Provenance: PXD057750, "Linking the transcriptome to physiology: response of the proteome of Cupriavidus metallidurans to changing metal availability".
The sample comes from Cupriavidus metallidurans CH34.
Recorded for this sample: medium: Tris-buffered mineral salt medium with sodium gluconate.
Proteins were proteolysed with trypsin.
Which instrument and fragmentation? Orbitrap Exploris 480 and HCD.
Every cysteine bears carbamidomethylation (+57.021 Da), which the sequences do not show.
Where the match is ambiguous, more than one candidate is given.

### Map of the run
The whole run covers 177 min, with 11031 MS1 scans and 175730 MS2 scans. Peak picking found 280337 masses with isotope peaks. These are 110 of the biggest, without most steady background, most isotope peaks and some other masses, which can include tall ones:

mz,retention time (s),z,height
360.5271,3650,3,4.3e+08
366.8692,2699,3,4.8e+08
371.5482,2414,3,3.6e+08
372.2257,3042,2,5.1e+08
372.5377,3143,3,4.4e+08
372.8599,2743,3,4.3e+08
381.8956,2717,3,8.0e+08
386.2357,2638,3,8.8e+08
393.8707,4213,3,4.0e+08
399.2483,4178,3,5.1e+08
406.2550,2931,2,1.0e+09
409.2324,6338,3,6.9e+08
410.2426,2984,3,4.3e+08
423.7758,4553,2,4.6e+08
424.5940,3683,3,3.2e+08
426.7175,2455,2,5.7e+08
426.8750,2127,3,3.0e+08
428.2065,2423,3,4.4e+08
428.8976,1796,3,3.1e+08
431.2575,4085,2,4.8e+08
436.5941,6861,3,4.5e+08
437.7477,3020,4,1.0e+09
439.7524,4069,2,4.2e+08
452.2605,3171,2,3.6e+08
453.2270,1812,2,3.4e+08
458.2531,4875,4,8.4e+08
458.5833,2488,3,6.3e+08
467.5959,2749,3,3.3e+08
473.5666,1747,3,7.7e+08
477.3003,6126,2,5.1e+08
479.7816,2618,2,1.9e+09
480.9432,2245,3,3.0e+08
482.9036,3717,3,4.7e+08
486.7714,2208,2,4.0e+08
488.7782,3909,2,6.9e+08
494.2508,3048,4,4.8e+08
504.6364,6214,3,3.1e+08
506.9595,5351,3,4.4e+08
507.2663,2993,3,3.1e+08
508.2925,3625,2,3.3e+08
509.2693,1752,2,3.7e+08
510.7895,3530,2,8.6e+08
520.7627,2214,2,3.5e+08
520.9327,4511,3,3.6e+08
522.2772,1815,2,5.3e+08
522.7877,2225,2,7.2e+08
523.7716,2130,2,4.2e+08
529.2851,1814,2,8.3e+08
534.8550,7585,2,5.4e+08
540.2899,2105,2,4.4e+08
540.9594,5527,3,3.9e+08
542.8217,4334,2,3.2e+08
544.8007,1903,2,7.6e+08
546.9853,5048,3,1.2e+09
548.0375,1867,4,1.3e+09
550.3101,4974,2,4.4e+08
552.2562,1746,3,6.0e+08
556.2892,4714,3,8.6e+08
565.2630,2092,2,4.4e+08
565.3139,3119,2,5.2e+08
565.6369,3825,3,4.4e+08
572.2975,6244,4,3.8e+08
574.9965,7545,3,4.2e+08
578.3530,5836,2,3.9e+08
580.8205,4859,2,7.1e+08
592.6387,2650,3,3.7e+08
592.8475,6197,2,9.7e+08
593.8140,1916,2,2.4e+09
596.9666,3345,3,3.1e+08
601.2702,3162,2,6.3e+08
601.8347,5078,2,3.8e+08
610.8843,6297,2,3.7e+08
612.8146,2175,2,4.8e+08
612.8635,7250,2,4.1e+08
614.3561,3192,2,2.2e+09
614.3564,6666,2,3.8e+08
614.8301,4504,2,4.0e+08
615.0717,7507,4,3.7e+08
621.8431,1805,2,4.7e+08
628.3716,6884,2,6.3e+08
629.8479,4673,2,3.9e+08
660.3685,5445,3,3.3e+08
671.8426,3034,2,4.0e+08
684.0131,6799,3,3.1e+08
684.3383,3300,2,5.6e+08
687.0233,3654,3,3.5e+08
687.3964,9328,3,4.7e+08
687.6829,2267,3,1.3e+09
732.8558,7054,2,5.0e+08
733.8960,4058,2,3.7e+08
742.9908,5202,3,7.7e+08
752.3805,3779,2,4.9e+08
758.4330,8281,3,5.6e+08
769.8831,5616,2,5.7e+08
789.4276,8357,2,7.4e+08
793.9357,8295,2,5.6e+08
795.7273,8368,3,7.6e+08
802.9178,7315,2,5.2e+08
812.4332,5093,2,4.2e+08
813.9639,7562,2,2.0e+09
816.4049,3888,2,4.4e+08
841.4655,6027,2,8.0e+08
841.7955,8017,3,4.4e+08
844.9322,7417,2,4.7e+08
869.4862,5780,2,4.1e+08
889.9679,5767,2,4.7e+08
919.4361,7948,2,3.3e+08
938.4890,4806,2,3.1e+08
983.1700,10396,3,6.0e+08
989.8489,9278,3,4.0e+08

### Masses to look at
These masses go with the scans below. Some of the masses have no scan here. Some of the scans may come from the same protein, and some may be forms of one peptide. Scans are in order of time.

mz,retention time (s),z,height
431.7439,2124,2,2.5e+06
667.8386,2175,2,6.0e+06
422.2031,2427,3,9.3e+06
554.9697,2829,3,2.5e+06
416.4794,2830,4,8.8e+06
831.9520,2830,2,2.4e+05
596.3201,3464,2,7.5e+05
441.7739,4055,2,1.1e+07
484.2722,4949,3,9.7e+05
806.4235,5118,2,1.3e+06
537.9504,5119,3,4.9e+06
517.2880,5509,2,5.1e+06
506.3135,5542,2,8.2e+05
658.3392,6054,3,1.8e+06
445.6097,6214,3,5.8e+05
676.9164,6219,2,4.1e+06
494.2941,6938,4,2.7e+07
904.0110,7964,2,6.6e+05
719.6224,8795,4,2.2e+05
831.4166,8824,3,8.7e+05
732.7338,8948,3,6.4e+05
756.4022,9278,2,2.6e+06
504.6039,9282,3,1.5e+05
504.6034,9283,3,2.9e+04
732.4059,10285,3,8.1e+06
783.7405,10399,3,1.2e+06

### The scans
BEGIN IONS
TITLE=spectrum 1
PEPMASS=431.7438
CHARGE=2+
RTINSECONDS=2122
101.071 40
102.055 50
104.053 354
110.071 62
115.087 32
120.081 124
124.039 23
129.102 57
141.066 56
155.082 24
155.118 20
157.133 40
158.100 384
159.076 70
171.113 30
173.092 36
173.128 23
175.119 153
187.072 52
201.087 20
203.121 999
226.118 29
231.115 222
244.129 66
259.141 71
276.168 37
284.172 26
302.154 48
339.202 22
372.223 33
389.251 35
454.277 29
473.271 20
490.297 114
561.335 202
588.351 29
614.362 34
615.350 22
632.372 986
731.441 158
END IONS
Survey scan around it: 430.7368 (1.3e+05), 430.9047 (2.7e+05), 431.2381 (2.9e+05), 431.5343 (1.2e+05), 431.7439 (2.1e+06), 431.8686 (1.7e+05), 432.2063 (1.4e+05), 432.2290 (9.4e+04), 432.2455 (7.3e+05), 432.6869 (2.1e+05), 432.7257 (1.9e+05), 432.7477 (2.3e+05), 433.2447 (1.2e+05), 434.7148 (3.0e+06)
Annotation: 203.121 [a2] | 632.372 [y6] | 104.053 [immonium M] | 231.115 [b2] | 561.335 [y5] | 731.441 [y7] | 175.119 [y1] | 490.297 [y4] | 259.141 [y2-NH3] | 244.129 [internal AAT] | 302.154 [b3] | 276.168 [y2] | 173.092 [internal AT] | 389.251 [y3] | 614.362 [y6-H2O] | 372.223 [y3-NH3] | 171.113 [internal VA] | 226.118 [internal AAT-H2O] | 155.082 [internal AT-H2O] | 615.350 [y6-NH3] | 473.271 [y4-NH3]
Proposed sequence: MVAATLTR (prob. 99%)
Protein: Transcriptional regulator of the RpiR family (Rmet_4771, Q1LDZ3)

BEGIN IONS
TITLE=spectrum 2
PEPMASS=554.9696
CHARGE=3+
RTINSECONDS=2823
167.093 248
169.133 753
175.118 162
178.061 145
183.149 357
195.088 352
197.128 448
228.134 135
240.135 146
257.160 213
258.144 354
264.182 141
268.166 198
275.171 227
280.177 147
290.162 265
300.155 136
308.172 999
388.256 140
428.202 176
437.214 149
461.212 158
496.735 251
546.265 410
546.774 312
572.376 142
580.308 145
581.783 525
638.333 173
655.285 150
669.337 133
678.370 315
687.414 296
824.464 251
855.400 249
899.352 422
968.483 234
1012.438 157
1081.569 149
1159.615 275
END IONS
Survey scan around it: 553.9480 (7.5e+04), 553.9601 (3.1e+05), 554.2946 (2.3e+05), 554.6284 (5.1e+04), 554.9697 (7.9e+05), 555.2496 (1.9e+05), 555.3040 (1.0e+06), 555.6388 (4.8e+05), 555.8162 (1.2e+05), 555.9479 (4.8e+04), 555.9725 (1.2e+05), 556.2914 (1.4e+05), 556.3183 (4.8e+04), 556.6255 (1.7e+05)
Annotation: 308.172 [b3] | 169.133 [internal PV-CO] | 581.783 [b11^2+] | 197.128 [internal PV] | 546.265 [b10^2+] | 258.144 [y2-NH3] | 195.088 [internal GH] | 678.370 [y12^2+] | 1159.615 [y10] | 290.162 [b3-H2O] | 824.464 [y7] | 167.093 [internal GH-CO] | 275.171 [y2] | 257.160 [y2-H2O] | 268.166 [internal PVA] | 638.333 [b12^2+] | 437.214 [internal HDAL] | 280.177 [a3] | 580.308 [y10^2+] | 572.376 [y5] | 388.256 [y3] | 300.155 [internal DAL] | 669.337 [internal PVATYH]
Proposed sequence: LGHPVATYHDALLQK (prob. 99%)
Protein: Transcriptional regulator of the RpiR family (Rmet_4771, Q1LDZ3)

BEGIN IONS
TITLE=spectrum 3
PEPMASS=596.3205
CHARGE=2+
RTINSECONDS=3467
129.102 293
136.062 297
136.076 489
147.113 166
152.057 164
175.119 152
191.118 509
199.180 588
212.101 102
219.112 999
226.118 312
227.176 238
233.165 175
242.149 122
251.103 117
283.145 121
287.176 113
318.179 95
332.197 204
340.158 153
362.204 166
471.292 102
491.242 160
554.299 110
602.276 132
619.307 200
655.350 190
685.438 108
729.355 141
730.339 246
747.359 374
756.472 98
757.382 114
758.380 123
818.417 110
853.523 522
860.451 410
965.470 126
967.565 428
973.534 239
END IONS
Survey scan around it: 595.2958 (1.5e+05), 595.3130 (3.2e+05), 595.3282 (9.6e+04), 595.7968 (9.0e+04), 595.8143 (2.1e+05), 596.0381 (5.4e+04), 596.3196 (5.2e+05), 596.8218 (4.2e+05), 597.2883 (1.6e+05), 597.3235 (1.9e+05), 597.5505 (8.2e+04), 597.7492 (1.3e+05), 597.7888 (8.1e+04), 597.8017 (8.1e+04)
Annotation: 219.112 [b2] | 199.180 [internal LL-CO] | 191.118 [a2] | 860.451 [y7] | 747.359 [y6] | 129.102 [y1-H2O] | 730.339 [y6-NH3] | 973.534 [y8] | 227.176 [internal LL] | 332.197 [b3] | 619.307 [y5] | 362.204 [y3] | 147.113 [y1] | 491.242 [y4] | 729.355 [y6-H2O] | 602.276 [y5-NH3] | 242.149 [internal LQ]
Proposed sequence: FALLQQEQSK (prob. 99%)
Protein: Transcriptional regulator of the RpiR family (Rmet_4771, Q1LDZ3)

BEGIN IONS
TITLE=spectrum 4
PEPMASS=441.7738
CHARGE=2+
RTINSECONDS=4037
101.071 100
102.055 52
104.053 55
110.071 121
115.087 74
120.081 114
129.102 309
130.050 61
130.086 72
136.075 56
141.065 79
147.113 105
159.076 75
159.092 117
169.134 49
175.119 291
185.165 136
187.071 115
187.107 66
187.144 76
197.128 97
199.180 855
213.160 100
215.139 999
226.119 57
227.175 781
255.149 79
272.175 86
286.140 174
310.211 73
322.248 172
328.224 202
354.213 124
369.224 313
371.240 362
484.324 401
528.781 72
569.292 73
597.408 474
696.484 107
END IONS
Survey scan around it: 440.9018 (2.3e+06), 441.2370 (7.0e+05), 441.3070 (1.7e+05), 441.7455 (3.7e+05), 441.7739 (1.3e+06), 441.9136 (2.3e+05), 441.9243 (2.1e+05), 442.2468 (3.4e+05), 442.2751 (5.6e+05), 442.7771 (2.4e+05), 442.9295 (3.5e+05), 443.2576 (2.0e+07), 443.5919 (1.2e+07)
Annotation: 597.408 [y5] | 484.324 [y4] | 371.240 [y3] | 175.119 [y1] | 286.140 [b3] | 354.213 [y3-NH3] | 187.071 [b2] | 159.076 [a2] | 310.211 [internal LPV]
Proposed sequence: ADVLLPVR (prob. 99%)
Protein: Transcriptional regulator of the RpiR family (Rmet_4771, Q1LDZ3)

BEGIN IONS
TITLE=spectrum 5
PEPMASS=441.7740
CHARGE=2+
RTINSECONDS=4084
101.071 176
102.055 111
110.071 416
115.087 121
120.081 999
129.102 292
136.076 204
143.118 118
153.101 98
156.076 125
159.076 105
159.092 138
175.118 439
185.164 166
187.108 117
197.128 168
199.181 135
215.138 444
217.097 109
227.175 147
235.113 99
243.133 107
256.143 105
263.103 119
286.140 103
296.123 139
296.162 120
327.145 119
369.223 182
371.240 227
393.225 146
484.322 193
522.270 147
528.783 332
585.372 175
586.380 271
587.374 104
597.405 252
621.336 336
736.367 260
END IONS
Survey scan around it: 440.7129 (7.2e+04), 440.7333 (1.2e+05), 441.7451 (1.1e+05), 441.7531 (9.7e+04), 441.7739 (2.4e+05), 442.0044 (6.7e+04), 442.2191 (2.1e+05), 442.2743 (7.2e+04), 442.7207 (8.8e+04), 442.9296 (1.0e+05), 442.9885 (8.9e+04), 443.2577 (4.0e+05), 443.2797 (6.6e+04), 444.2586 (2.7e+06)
Same precursor as scan 4. The peaks in common include scan 4's b3, y1, y3, y4 and y5.
Annotation: 175.118 [y1] | 597.405 [y5] | 371.240 [y3] | 484.322 [y4] | 159.076 [a2] | 286.140 [b3]
Proposed sequence: ADVLLPVR (prob. 98%)
Protein: Transcriptional regulator of the RpiR family (Rmet_4771, Q1LDZ3)

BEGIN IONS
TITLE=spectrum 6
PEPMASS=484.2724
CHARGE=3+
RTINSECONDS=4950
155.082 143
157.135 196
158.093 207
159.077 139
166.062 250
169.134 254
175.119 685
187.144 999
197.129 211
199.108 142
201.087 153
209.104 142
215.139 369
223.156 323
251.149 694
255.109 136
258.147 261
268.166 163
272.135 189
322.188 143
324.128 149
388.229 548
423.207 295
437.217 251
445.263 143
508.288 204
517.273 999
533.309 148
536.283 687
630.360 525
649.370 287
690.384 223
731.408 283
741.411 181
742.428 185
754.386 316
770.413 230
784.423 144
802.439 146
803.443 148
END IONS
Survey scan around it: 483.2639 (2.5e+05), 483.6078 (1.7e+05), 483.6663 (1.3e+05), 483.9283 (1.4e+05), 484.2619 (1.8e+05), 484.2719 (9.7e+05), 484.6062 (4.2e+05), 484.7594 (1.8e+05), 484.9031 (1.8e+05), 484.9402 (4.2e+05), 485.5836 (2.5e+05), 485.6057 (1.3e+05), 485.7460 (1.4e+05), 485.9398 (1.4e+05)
Annotation: 517.273 [y4] | 187.144 [internal TL-CO] | 251.149 [b2] | 536.283 [b5] | 175.119 [y1] | 388.229 [y3] | 630.360 [y5] | 215.139 [internal TL] | 223.156 [a2] | 649.370 [b6] | 731.408 [y6] | 437.217 [b4] | 197.129 [internal TL-H2O] | 158.093 [y1-NH3] | 508.288 [a5] | 272.135 [y2-NH3] | 324.128 [internal HAD] | 803.443 [b8-H2O] | 802.439 [y7] | 784.423 [y7-H2O] | 322.188 [b3] | 209.104 [internal HA]
Proposed sequence: IHADVLATLEVNR (prob. 99%)
Protein: Transcriptional regulator of the RpiR family (Rmet_4771, Q1LDZ3)

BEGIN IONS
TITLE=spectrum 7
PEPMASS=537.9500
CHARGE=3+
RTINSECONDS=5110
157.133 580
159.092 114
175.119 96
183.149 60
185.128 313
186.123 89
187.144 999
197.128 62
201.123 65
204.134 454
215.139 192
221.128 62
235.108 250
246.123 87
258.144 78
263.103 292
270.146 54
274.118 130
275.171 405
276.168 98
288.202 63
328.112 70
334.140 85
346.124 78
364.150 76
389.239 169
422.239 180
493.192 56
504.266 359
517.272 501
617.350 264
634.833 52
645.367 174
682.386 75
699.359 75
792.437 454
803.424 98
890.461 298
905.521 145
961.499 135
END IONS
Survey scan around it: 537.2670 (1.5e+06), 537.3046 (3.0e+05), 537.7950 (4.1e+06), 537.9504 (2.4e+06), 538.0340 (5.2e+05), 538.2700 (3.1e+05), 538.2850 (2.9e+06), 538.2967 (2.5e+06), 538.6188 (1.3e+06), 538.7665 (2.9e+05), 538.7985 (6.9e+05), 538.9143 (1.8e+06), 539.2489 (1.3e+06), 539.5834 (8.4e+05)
Annotation: 187.144 [a2] | 517.272 [y5] | 792.437 [y7] | 504.266 [y13^3+] | 215.139 [b2] | 645.367 [y6] | 905.521 [y8] | 175.119 [y1] | 346.124 [internal ETD] | 364.150 [internal TDF] | 699.359 [y12^2+] | 328.112 [internal ETD-H2O] | 197.128 [b2-H2O] | 493.192 [internal ETDF] | 634.833 [y11^2+]
Proposed sequence: TLETDFIFKPSASR (prob. 99%)
Protein: Transcriptional regulator of the RpiR family (Rmet_4771, Q1LDZ3)

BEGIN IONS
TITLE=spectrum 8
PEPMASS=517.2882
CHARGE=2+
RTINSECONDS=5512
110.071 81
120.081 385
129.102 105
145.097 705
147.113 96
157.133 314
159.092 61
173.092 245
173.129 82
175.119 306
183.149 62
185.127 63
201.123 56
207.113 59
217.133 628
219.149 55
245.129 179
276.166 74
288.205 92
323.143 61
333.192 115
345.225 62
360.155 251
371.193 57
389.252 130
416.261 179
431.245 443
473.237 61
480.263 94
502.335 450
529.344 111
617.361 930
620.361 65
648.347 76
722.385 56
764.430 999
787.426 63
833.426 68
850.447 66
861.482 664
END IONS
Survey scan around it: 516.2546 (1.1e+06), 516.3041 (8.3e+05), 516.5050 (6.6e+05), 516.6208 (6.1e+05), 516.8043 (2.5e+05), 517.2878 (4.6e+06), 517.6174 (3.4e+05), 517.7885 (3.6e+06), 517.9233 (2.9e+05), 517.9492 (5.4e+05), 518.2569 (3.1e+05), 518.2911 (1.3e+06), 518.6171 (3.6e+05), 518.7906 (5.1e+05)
Annotation: 764.430 [y6] | 617.361 [y5] | 145.097 [a2] | 861.482 [y7] | 217.133 [internal PF-CO] | 502.335 [y4] | 431.245 [y7^2+] | 120.081 [immonium F] | 175.119 [y1] | 360.155 [internal PFD] | 173.092 [b2] | 245.129 [internal PF] | 389.252 [y3] | 276.166 [y2] | 473.237 [internal PFDI]
Proposed sequence: TAPFDILTR (prob. 99%)
Protein: Transcriptional regulator of the RpiR family (Rmet_4771, Q1LDZ3)

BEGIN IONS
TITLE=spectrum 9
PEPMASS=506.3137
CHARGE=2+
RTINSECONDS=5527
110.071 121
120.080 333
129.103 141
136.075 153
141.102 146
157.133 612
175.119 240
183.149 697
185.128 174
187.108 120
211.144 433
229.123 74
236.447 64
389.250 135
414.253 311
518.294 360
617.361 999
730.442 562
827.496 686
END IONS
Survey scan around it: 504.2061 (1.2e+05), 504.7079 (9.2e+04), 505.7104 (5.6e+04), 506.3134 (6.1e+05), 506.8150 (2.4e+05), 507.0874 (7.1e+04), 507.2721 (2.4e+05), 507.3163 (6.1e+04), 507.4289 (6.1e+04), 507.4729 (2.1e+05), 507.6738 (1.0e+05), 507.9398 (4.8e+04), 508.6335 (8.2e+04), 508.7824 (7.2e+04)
Annotation: 617.361 [y5] | 183.149 [internal LP-CO] | 827.496 [y7] | 157.133 [a2] | 730.442 [y6] | 211.144 [internal LP] | 518.294 [y4] | 414.253 [y7^2+] | 175.119 [y1] | 185.128 [b2] | 389.250 [y3]
Proposed sequence: ALPLVELTR (prob. 99%)
Protein: NADPH-dependent FMN reductase (msuE1, Q1LD40)

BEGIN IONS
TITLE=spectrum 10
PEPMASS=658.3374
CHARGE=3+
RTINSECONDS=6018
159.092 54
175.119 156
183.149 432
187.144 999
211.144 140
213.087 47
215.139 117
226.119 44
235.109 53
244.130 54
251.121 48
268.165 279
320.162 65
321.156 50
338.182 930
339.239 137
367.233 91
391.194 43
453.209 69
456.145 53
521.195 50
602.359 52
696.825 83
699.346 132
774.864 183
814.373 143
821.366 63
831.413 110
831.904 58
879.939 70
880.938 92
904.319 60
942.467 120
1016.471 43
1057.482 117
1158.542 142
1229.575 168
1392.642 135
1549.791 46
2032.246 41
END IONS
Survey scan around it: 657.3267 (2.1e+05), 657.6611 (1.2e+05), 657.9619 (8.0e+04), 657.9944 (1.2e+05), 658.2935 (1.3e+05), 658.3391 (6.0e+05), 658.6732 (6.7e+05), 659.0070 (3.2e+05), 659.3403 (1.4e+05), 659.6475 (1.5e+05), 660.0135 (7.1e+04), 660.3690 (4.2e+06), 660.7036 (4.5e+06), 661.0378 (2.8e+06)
Annotation: 187.144 [a2] | 338.182 [y2] | 183.149 [internal LP-CO] | 268.165 [internal PLG] | 774.864 [y13^2+] | 1229.575 [y10] | 175.119 [y1] | 814.373 [y6] | 1158.542 [y9] | 211.144 [internal LP] | 1392.642 [y11] | 699.346 [y5] | 942.467 [y7] | 215.139 [b2] | 831.413 [y14^2+] | 367.233 [internal PLGV] | 696.825 [y11^2+] | 879.939 [y15^2+] | 453.209 [y3] | 320.162 [internal GVY] | 244.130 [internal DK] | 235.109 [internal YA] | 321.156 [y2-NH3]
Proposed sequence: TLPLGVYATDKDFVDYR (prob. 99%)
Protein: NADPH-dependent FMN reductase (msuE1, Q1LD40)

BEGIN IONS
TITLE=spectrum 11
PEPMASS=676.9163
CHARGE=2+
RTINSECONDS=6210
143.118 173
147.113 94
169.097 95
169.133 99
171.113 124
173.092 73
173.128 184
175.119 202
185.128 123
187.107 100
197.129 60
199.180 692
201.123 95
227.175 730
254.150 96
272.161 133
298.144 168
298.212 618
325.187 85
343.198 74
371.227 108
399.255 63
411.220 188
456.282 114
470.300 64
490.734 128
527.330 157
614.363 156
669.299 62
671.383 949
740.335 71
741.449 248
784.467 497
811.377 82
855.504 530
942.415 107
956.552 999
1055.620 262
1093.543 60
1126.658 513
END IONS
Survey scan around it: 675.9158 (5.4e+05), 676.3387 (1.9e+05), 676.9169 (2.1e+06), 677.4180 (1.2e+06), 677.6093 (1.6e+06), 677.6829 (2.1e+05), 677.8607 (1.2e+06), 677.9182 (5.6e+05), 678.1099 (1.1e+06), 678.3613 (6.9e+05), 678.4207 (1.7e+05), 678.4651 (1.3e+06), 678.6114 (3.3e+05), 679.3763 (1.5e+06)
Annotation: 956.552 [y10] | 671.383 [y7] | 227.175 [b2] | 199.180 [a2] | 298.212 [b3] | 855.504 [y9] | 1126.658 [y12] | 784.467 [y8] | 1055.620 [y11] | 175.119 [y1] | 173.128 [internal VT-CO] | 143.118 [internal AV-CO] | 527.330 [y5] | 614.363 [y6] | 272.161 [internal AVT] | 171.113 [internal AV] | 185.128 [internal IA] | 254.150 [internal AVT-H2O] | 201.123 [internal VT] | 343.198 [internal AVTA] | 173.092 [internal TA]
Proposed sequence: LIAVTALGSPLAAR (prob. 99%)
Protein: Transcriptional regulator of the RpiR family (Rmet_4771, Q1LDZ3)
Another precursor seems to contribute: DVAM(+15.99)HVAAMKPVSLSADQVPAELIAK, charge 4, m/z 677.61; its peaks: 147.113 [y1] | 669.299 [b6] | 740.335 [b7] | 741.449 [y7] | 811.377 [b8] | 942.415 [b9]

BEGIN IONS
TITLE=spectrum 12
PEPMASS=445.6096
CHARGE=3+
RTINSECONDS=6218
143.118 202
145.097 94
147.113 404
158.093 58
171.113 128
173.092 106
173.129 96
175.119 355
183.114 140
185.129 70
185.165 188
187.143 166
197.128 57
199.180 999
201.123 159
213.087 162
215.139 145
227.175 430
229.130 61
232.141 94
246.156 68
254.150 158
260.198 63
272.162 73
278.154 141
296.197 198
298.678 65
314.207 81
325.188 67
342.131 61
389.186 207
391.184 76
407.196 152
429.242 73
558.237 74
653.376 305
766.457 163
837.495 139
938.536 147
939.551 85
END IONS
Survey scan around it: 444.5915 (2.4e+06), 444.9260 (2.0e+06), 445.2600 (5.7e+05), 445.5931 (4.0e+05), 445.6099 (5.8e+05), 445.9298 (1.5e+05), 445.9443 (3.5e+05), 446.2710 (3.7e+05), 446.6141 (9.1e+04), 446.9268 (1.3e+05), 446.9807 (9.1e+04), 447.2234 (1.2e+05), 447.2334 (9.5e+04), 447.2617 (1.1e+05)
Relative to scan 11, this peptide measures about 18.01 Da lighter. The peaks in common include that scan's b2 and y1. Moved by the same mass: that scan's y7 to 653.376, y8 to 766.457, y9 to 837.495, y10 to 938.536.
Annotation: 199.180 [a2] | 227.175 [b2] | 175.119 [y1] | 653.376 [y7] | 143.118 [internal AV-CO] | 766.457 [y8] | 201.123 [internal VT] | 254.150 [internal AVT-H2O] | 938.536 [y10] | 183.114 [internal VT-H2O] | 837.495 [y9] | 171.113 [internal AV] | 173.092 [internal TA] | 173.129 [internal VT-CO] | 145.097 [internal TA-CO] | 272.162 [internal AVT] | 185.129 [internal IA] | 246.156 [y2] | 298.678 [y6^2+] | 229.130 [y2-NH3] | 158.093 [y1-NH3]
Proposed sequence: LIAVTALGS(-18.01)PLAAR (prob. 85%)
Protein: Transcriptional regulator of the RpiR family (Rmet_4771, Q1LDZ3)

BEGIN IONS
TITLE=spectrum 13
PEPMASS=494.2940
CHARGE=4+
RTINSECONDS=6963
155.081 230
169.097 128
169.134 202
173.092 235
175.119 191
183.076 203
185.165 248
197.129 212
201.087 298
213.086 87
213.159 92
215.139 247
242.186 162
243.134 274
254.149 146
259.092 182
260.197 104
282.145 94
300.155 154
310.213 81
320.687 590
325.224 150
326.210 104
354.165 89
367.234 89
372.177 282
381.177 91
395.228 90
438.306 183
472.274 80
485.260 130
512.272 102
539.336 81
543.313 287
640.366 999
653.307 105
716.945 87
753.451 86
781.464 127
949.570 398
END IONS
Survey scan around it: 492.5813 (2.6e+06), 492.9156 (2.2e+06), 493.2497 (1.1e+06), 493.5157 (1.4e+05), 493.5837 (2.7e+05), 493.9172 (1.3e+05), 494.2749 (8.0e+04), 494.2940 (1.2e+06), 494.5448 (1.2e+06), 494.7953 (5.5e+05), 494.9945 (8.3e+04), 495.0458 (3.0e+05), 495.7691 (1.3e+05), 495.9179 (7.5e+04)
Annotation: -
Proposed sequence: unassigned

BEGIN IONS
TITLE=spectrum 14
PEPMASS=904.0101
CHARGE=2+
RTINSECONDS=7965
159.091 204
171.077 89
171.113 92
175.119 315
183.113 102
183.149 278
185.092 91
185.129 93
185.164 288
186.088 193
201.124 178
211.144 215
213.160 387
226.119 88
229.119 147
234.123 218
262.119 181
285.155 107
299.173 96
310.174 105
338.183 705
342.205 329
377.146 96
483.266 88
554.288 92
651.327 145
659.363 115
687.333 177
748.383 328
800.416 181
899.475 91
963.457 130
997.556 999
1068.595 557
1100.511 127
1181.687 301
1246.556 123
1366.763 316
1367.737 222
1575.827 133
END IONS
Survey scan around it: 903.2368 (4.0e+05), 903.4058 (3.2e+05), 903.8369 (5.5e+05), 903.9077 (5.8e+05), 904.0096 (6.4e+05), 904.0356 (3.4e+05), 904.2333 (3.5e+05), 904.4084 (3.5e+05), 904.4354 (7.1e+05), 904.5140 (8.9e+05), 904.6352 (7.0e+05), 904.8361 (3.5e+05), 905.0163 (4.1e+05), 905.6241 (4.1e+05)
Annotation: 997.556 [y9] | 1068.595 [y10] | 213.160 [b2] | 342.205 [b3] | 1366.763 [y13] | 175.119 [y1] | 1181.687 [y11] | 185.164 [a2] | 159.091 [immonium W] | 186.088 [internal GQ] | 201.124 [internal VE-CO] | 229.119 [internal VE] | 659.363 [y6] | 285.155 [internal VGQ] | 299.173 [internal GQL] | 185.129 [internal LA] | 171.113 [internal AV] | 226.119 [internal PQ]
Proposed sequence: LVEVGQLAPQLAGAVWR (prob. 90%)
Protein: NADPH-dependent FMN reductase (msuE1, Q1LD40)

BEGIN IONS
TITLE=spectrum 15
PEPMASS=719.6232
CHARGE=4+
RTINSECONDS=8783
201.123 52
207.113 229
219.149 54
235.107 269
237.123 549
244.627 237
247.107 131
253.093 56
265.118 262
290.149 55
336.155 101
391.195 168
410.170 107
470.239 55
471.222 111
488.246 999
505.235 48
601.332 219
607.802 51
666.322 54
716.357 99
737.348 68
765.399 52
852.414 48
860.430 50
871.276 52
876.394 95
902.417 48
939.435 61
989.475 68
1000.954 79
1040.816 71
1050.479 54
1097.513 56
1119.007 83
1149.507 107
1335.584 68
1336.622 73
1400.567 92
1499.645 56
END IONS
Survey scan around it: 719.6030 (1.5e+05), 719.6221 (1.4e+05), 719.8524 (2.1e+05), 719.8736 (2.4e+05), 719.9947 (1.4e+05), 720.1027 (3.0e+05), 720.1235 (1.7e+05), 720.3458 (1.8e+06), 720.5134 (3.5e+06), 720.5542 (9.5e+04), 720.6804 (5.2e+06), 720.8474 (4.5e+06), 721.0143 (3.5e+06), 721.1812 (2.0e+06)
Annotation: -
Proposed sequence: not identified

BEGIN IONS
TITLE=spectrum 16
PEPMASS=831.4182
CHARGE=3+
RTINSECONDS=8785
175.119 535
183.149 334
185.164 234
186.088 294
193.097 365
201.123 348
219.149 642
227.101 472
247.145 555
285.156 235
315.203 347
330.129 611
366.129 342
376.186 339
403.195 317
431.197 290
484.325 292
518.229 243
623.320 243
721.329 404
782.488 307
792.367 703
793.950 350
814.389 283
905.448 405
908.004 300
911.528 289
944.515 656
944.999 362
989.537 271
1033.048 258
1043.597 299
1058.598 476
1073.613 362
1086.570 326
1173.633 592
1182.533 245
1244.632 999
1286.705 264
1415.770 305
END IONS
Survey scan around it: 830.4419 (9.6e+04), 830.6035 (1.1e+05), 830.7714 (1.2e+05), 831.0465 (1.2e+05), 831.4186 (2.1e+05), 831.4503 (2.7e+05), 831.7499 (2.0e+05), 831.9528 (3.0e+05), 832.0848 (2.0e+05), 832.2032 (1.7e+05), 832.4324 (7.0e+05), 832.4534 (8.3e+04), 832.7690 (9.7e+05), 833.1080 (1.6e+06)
Annotation: 1244.632 [y11] | 792.367 [y7] | 330.129 [b3] | 175.119 [y1] | 905.448 [y8] | 721.329 [y6]
Proposed sequence: DDVVLAFSASGSVPEILASCDIAR (prob. 90%)
Protein: Transcriptional regulator of the RpiR family (Rmet_4771, Q1LDZ3)
Another precursor seems to contribute: VFELDFEANLPIVR, charge 2, m/z 831.45; its peaks: 247.145 [b2] | 376.186 [b3] | 484.325 [y4] | 782.488 [y7] | 911.528 [y8] | 1058.598 [y9] | 1286.705 [y11]

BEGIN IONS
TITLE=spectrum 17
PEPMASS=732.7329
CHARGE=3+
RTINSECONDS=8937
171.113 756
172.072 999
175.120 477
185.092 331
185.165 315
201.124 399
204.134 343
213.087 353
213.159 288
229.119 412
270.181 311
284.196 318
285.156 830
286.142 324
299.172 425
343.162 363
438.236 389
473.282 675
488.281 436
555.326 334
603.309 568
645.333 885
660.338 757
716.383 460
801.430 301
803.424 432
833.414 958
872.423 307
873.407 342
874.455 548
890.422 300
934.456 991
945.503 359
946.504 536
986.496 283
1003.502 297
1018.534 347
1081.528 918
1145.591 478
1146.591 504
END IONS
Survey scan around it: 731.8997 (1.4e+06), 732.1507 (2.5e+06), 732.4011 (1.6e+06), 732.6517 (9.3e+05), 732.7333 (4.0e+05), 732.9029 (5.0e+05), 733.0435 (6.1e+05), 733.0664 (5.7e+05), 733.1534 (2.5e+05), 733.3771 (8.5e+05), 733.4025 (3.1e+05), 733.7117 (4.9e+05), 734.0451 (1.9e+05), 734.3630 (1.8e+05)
Annotation: 285.156 [internal AAAA] | 171.113 [b2] | 603.309 [y5] | 874.455 [y8] | 175.120 [y1] | 716.383 [y6] | 488.281 [y4] | 803.424 [y7] | 299.172 [b3] | 945.503 [y9]
Proposed sequence: VAQVILEDLAGAAAASIN(+0.98)ELAR (prob. 90%)
Protein: Transcriptional regulator of the RpiR family (Rmet_4771, Q1LDZ3)

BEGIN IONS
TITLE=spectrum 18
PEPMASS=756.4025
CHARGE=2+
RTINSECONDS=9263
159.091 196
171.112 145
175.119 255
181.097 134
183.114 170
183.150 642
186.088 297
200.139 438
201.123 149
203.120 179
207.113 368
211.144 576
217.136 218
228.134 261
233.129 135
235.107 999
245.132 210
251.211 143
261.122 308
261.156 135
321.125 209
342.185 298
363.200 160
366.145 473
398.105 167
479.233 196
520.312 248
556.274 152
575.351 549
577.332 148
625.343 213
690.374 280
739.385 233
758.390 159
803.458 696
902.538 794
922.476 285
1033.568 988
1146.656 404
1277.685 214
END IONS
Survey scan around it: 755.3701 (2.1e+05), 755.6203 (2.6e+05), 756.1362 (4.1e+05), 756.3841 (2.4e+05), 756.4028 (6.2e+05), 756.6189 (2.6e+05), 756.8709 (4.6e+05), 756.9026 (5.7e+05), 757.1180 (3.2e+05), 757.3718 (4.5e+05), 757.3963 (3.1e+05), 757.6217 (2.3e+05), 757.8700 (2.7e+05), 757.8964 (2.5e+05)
Annotation: 235.107 [b2] | 1033.568 [y9] | 902.538 [y8] | 803.458 [y7] | 575.351 [y5] | 366.145 [b3] | 1146.656 [y10] | 207.113 [a2] | 690.374 [y6] | 175.119 [y1] | 217.136 [internal ML-CO] | 1277.685 [y11] | 245.132 [internal ML] | 479.233 [b4] | 183.114 [internal LS-H2O] | 363.200 [y3] | 201.123 [internal LS]
Proposed sequence: YAMLMVLDVLSTR (prob. 99%)
Protein: Transcriptional regulator of the RpiR family (Rmet_4771, Q1LDZ3)

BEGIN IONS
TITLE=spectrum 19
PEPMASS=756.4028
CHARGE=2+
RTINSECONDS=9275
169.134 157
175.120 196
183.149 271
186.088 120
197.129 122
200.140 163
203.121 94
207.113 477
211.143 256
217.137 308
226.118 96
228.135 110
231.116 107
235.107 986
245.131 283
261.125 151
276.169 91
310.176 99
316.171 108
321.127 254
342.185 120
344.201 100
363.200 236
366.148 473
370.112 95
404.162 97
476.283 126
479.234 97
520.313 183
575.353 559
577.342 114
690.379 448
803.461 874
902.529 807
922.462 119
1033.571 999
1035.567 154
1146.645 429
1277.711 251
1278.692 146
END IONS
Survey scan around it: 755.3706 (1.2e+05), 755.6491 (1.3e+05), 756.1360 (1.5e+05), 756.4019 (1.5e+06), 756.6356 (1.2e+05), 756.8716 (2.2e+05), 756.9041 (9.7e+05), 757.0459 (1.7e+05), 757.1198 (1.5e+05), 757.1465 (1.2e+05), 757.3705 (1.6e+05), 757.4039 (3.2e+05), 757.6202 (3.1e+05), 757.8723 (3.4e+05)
The same precursor as scan 18 and at about the same time. The peaks in common include that scan's y3, y5, y6, y7, y8, y9, y10 and y11.
Annotation: 1033.571 [y9] | 235.107 [b2] | 803.461 [y7] | 902.529 [y8] | 575.353 [y5] | 207.113 [a2] | 366.148 [b3] | 690.379 [y6] | 1146.645 [y10] | 217.137 [internal ML-CO] | 245.131 [internal ML] | 1277.711 [y11] | 363.200 [y3] | 175.120 [y1] | 476.283 [y4] | 316.171 [internal AML] | 231.116 [internal MV] | 344.201 [internal LMV] | 479.234 [b4] | 203.121 [internal MV-CO] | 276.169 [y2]
Proposed sequence: YAMLMVLDVLSTR (prob. 99%)
Protein: Transcriptional regulator of the RpiR family (Rmet_4771, Q1LDZ3)

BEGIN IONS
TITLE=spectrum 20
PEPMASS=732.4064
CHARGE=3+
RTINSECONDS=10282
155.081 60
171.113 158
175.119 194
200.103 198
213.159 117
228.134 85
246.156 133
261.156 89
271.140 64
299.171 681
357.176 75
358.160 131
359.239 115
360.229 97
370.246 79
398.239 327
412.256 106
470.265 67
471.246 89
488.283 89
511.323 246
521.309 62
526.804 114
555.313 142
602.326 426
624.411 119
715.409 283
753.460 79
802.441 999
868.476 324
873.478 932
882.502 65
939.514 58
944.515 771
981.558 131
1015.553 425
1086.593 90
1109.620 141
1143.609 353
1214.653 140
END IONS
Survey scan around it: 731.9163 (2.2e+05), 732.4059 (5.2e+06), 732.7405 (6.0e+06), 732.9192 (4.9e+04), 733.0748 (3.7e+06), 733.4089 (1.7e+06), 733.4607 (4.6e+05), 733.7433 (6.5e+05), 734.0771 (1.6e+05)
Relative to scan 17, this peptide measures about 0.98 Da lighter. Shared peaks include that scan's b2, b3, y1 and y4. Moved by the same mass: that scan's y5 to 602.326, y6 to 715.409, y7 to 802.441, y8 to 873.478, y9 to 944.515.
Annotation: 802.441 [y7] | 873.478 [y8] | 944.515 [y9] | 299.171 [b3] | 602.326 [y5] | 1015.553 [y10] | 1143.609 [y12] | 398.239 [b4] | 868.476 [b8] | 715.409 [y6] | 511.323 [b5] | 200.103 [internal AQ] | 175.119 [y1] | 171.113 [b2] | 1109.620 [b11] | 1214.653 [y13] | 246.156 [y2] | 981.558 [b9] | 358.160 [internal LED] | 624.411 [b6] | 213.159 [internal VI] | 359.239 [y3] | 412.256 [internal AQVI] | 1086.593 [y11] | 488.283 [y4] | 471.246 [internal ILED] | 228.134 [internal QV] | 370.246 [a4] | 357.176 [internal INE] | 271.140 [internal AGAA]
Proposed sequence: VAQVILEDLAGAAAASINELAR (prob. 99%)
Protein: Transcriptional regulator of the RpiR family (Rmet_4771, Q1LDZ3)

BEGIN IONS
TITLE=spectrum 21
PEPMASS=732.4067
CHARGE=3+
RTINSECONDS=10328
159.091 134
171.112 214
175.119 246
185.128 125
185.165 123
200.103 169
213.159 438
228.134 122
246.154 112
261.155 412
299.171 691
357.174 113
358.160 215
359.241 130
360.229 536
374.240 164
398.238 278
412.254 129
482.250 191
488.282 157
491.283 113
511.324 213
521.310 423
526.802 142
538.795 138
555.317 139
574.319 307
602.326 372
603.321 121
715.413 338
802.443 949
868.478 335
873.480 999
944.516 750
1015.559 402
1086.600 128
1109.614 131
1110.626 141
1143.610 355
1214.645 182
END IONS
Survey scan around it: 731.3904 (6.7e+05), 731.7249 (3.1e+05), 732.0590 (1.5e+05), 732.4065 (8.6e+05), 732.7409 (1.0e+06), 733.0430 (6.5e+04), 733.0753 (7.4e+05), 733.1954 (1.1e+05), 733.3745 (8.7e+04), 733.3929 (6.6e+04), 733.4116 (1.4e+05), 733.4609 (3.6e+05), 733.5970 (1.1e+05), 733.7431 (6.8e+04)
The same precursor as scan 20. Recurring here: that scan's y6, y7, y8, y9, y10, y11, y12 and y13.
Annotation: 873.480 [y8] | 802.443 [y7] | 944.516 [y9] | 299.171 [b3] | 213.159 [internal VI] | 1015.559 [y10] | 602.326 [y5] | 1143.610 [y12] | 715.413 [y6] | 868.478 [b8] | 398.238 [b4] | 175.119 [y1] | 358.160 [internal LED] | 171.112 [b2] | 511.324 [b5] | 1214.645 [y13] | 200.103 [internal AQ] | 488.282 [y4] | 1110.626 [b11 iso1] | 1109.614 [b11] | 359.241 [y3] | 412.254 [internal AQVI] | 1086.600 [y11] | 185.128 [internal LA] | 185.165 [internal VI-CO] | 228.134 [internal QV] | 357.174 [internal INE] | 246.154 [y2]
Proposed sequence: VAQVILEDLAGAAAASINELAR (prob. 99%)
Protein: Transcriptional regulator of the RpiR family (Rmet_4771, Q1LDZ3)

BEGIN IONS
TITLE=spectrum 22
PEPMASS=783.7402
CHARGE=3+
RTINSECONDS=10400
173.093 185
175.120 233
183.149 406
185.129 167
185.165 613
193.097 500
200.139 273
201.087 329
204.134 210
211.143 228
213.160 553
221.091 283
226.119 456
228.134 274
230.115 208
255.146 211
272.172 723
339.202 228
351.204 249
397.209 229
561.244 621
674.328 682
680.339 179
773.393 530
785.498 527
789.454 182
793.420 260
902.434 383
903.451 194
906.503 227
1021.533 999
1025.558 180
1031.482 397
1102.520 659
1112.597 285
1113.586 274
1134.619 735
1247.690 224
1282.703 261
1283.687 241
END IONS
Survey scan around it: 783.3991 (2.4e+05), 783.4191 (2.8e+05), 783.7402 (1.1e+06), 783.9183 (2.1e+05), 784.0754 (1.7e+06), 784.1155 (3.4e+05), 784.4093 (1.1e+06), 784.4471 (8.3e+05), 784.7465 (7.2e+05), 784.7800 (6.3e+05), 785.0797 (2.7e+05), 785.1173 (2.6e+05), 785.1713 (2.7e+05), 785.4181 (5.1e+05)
Annotation: 1021.533 [b10] | 1134.619 [b11] | 272.172 [y2] | 674.328 [y5] | 1102.520 [y9] | 561.244 [y4] | 185.165 [internal VL-CO] | 213.160 [internal VL] | 773.393 [y6] | 1031.482 [y8] | 902.434 [y7] | 201.087 [internal AE] | 793.420 [b8] | 175.120 [y1] | 397.209 [b8^2+] | 906.503 [b9] | 1247.690 [b12] | 255.146 [y2-NH3] | 230.115 [b3] | 173.093 [internal AE-CO] | 680.339 [b7] | 185.129 [internal AL]
Proposed sequence: SAALAEHLLDLIAEEVLCEPR (prob. 99%)
Protein: NADPH-dependent FMN reductase (msuE1, Q1LD40)

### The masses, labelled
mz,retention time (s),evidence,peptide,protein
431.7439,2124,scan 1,MVAATLTR,Transcriptional regulator of the RpiR family (Q1LDZ3)
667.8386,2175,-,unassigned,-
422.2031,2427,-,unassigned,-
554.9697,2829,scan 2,LGHPVATYHDALLQK,Transcriptional regulator of the RpiR family (Q1LDZ3)
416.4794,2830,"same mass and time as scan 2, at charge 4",LGHPVATYHDALLQK,Transcriptional regulator of the RpiR family (Q1LDZ3)
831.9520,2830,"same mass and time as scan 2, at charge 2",LGHPVATYHDALLQK,Transcriptional regulator of the RpiR family (Q1LDZ3)
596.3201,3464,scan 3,FALLQQEQSK,Transcriptional regulator of the RpiR family (Q1LDZ3)
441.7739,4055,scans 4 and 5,ADVLLPVR,Transcriptional regulator of the RpiR family (Q1LDZ3)
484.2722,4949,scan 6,IHADVLATLEVNR,Transcriptional regulator of the RpiR family (Q1LDZ3)
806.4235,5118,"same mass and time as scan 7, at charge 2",TLETDFIFKPSASR,Transcriptional regulator of the RpiR family (Q1LDZ3)
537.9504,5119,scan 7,TLETDFIFKPSASR,Transcriptional regulator of the RpiR family (Q1LDZ3)
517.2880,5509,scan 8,TAPFDILTR,Transcriptional regulator of the RpiR family (Q1LDZ3)
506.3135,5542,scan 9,ALPLVELTR,msuE1
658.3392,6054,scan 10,TLPLGVYATDKDFVDYR,msuE1
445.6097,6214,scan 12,LIAVTALGS(-18.01)PLAAR,Transcriptional regulator of the RpiR family (Q1LDZ3)
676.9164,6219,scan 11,LIAVTALGSPLAAR,Transcriptional regulator of the RpiR family (Q1LDZ3)
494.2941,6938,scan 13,unassigned,-
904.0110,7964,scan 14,LVEVGQLAPQLAGAVWR,msuE1
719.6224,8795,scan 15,unassigned,-
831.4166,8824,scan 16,DDVVLAFSASGSVPEILASCDIAR,Transcriptional regulator of the RpiR family (Q1LDZ3)
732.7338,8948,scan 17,VAQVILEDLAGAAAASIN(+0.98)ELAR,Transcriptional regulator of the RpiR family (Q1LDZ3)
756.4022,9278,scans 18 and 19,YAMLMVLDVLSTR,Transcriptional regulator of the RpiR family (Q1LDZ3)
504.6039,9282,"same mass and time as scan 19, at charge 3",YAMLMVLDVLSTR,Transcriptional regulator of the RpiR family (Q1LDZ3)
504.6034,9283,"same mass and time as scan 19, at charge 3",YAMLMVLDVLSTR,Transcriptional regulator of the RpiR family (Q1LDZ3)
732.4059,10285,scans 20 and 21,VAQVILEDLAGAAAASINELAR,Transcriptional regulator of the RpiR family (Q1LDZ3)
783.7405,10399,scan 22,SAALAEHLLDLIAEEVLCEPR,msuE1

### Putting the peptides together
- Scans 1, 2, 3, 4, 5, 6, 7, 8, 11, 12, 16, 17, 18, 19, 20 and 21: 11 peptides of Transcriptional regulator of the RpiR family (Rmet_4771, Q1LDZ3). These scans cover residues 2-10, 25-46, 104-116, 160-206 and 212-270 of its 301 residues.
- Scans 9, 10, 14 and 22: 4 peptides of NADPH-dependent FMN reductase (msuE1, Q1LD40). These scans cover residues 24-61, 143-159 and 176-184 of its 197 residues.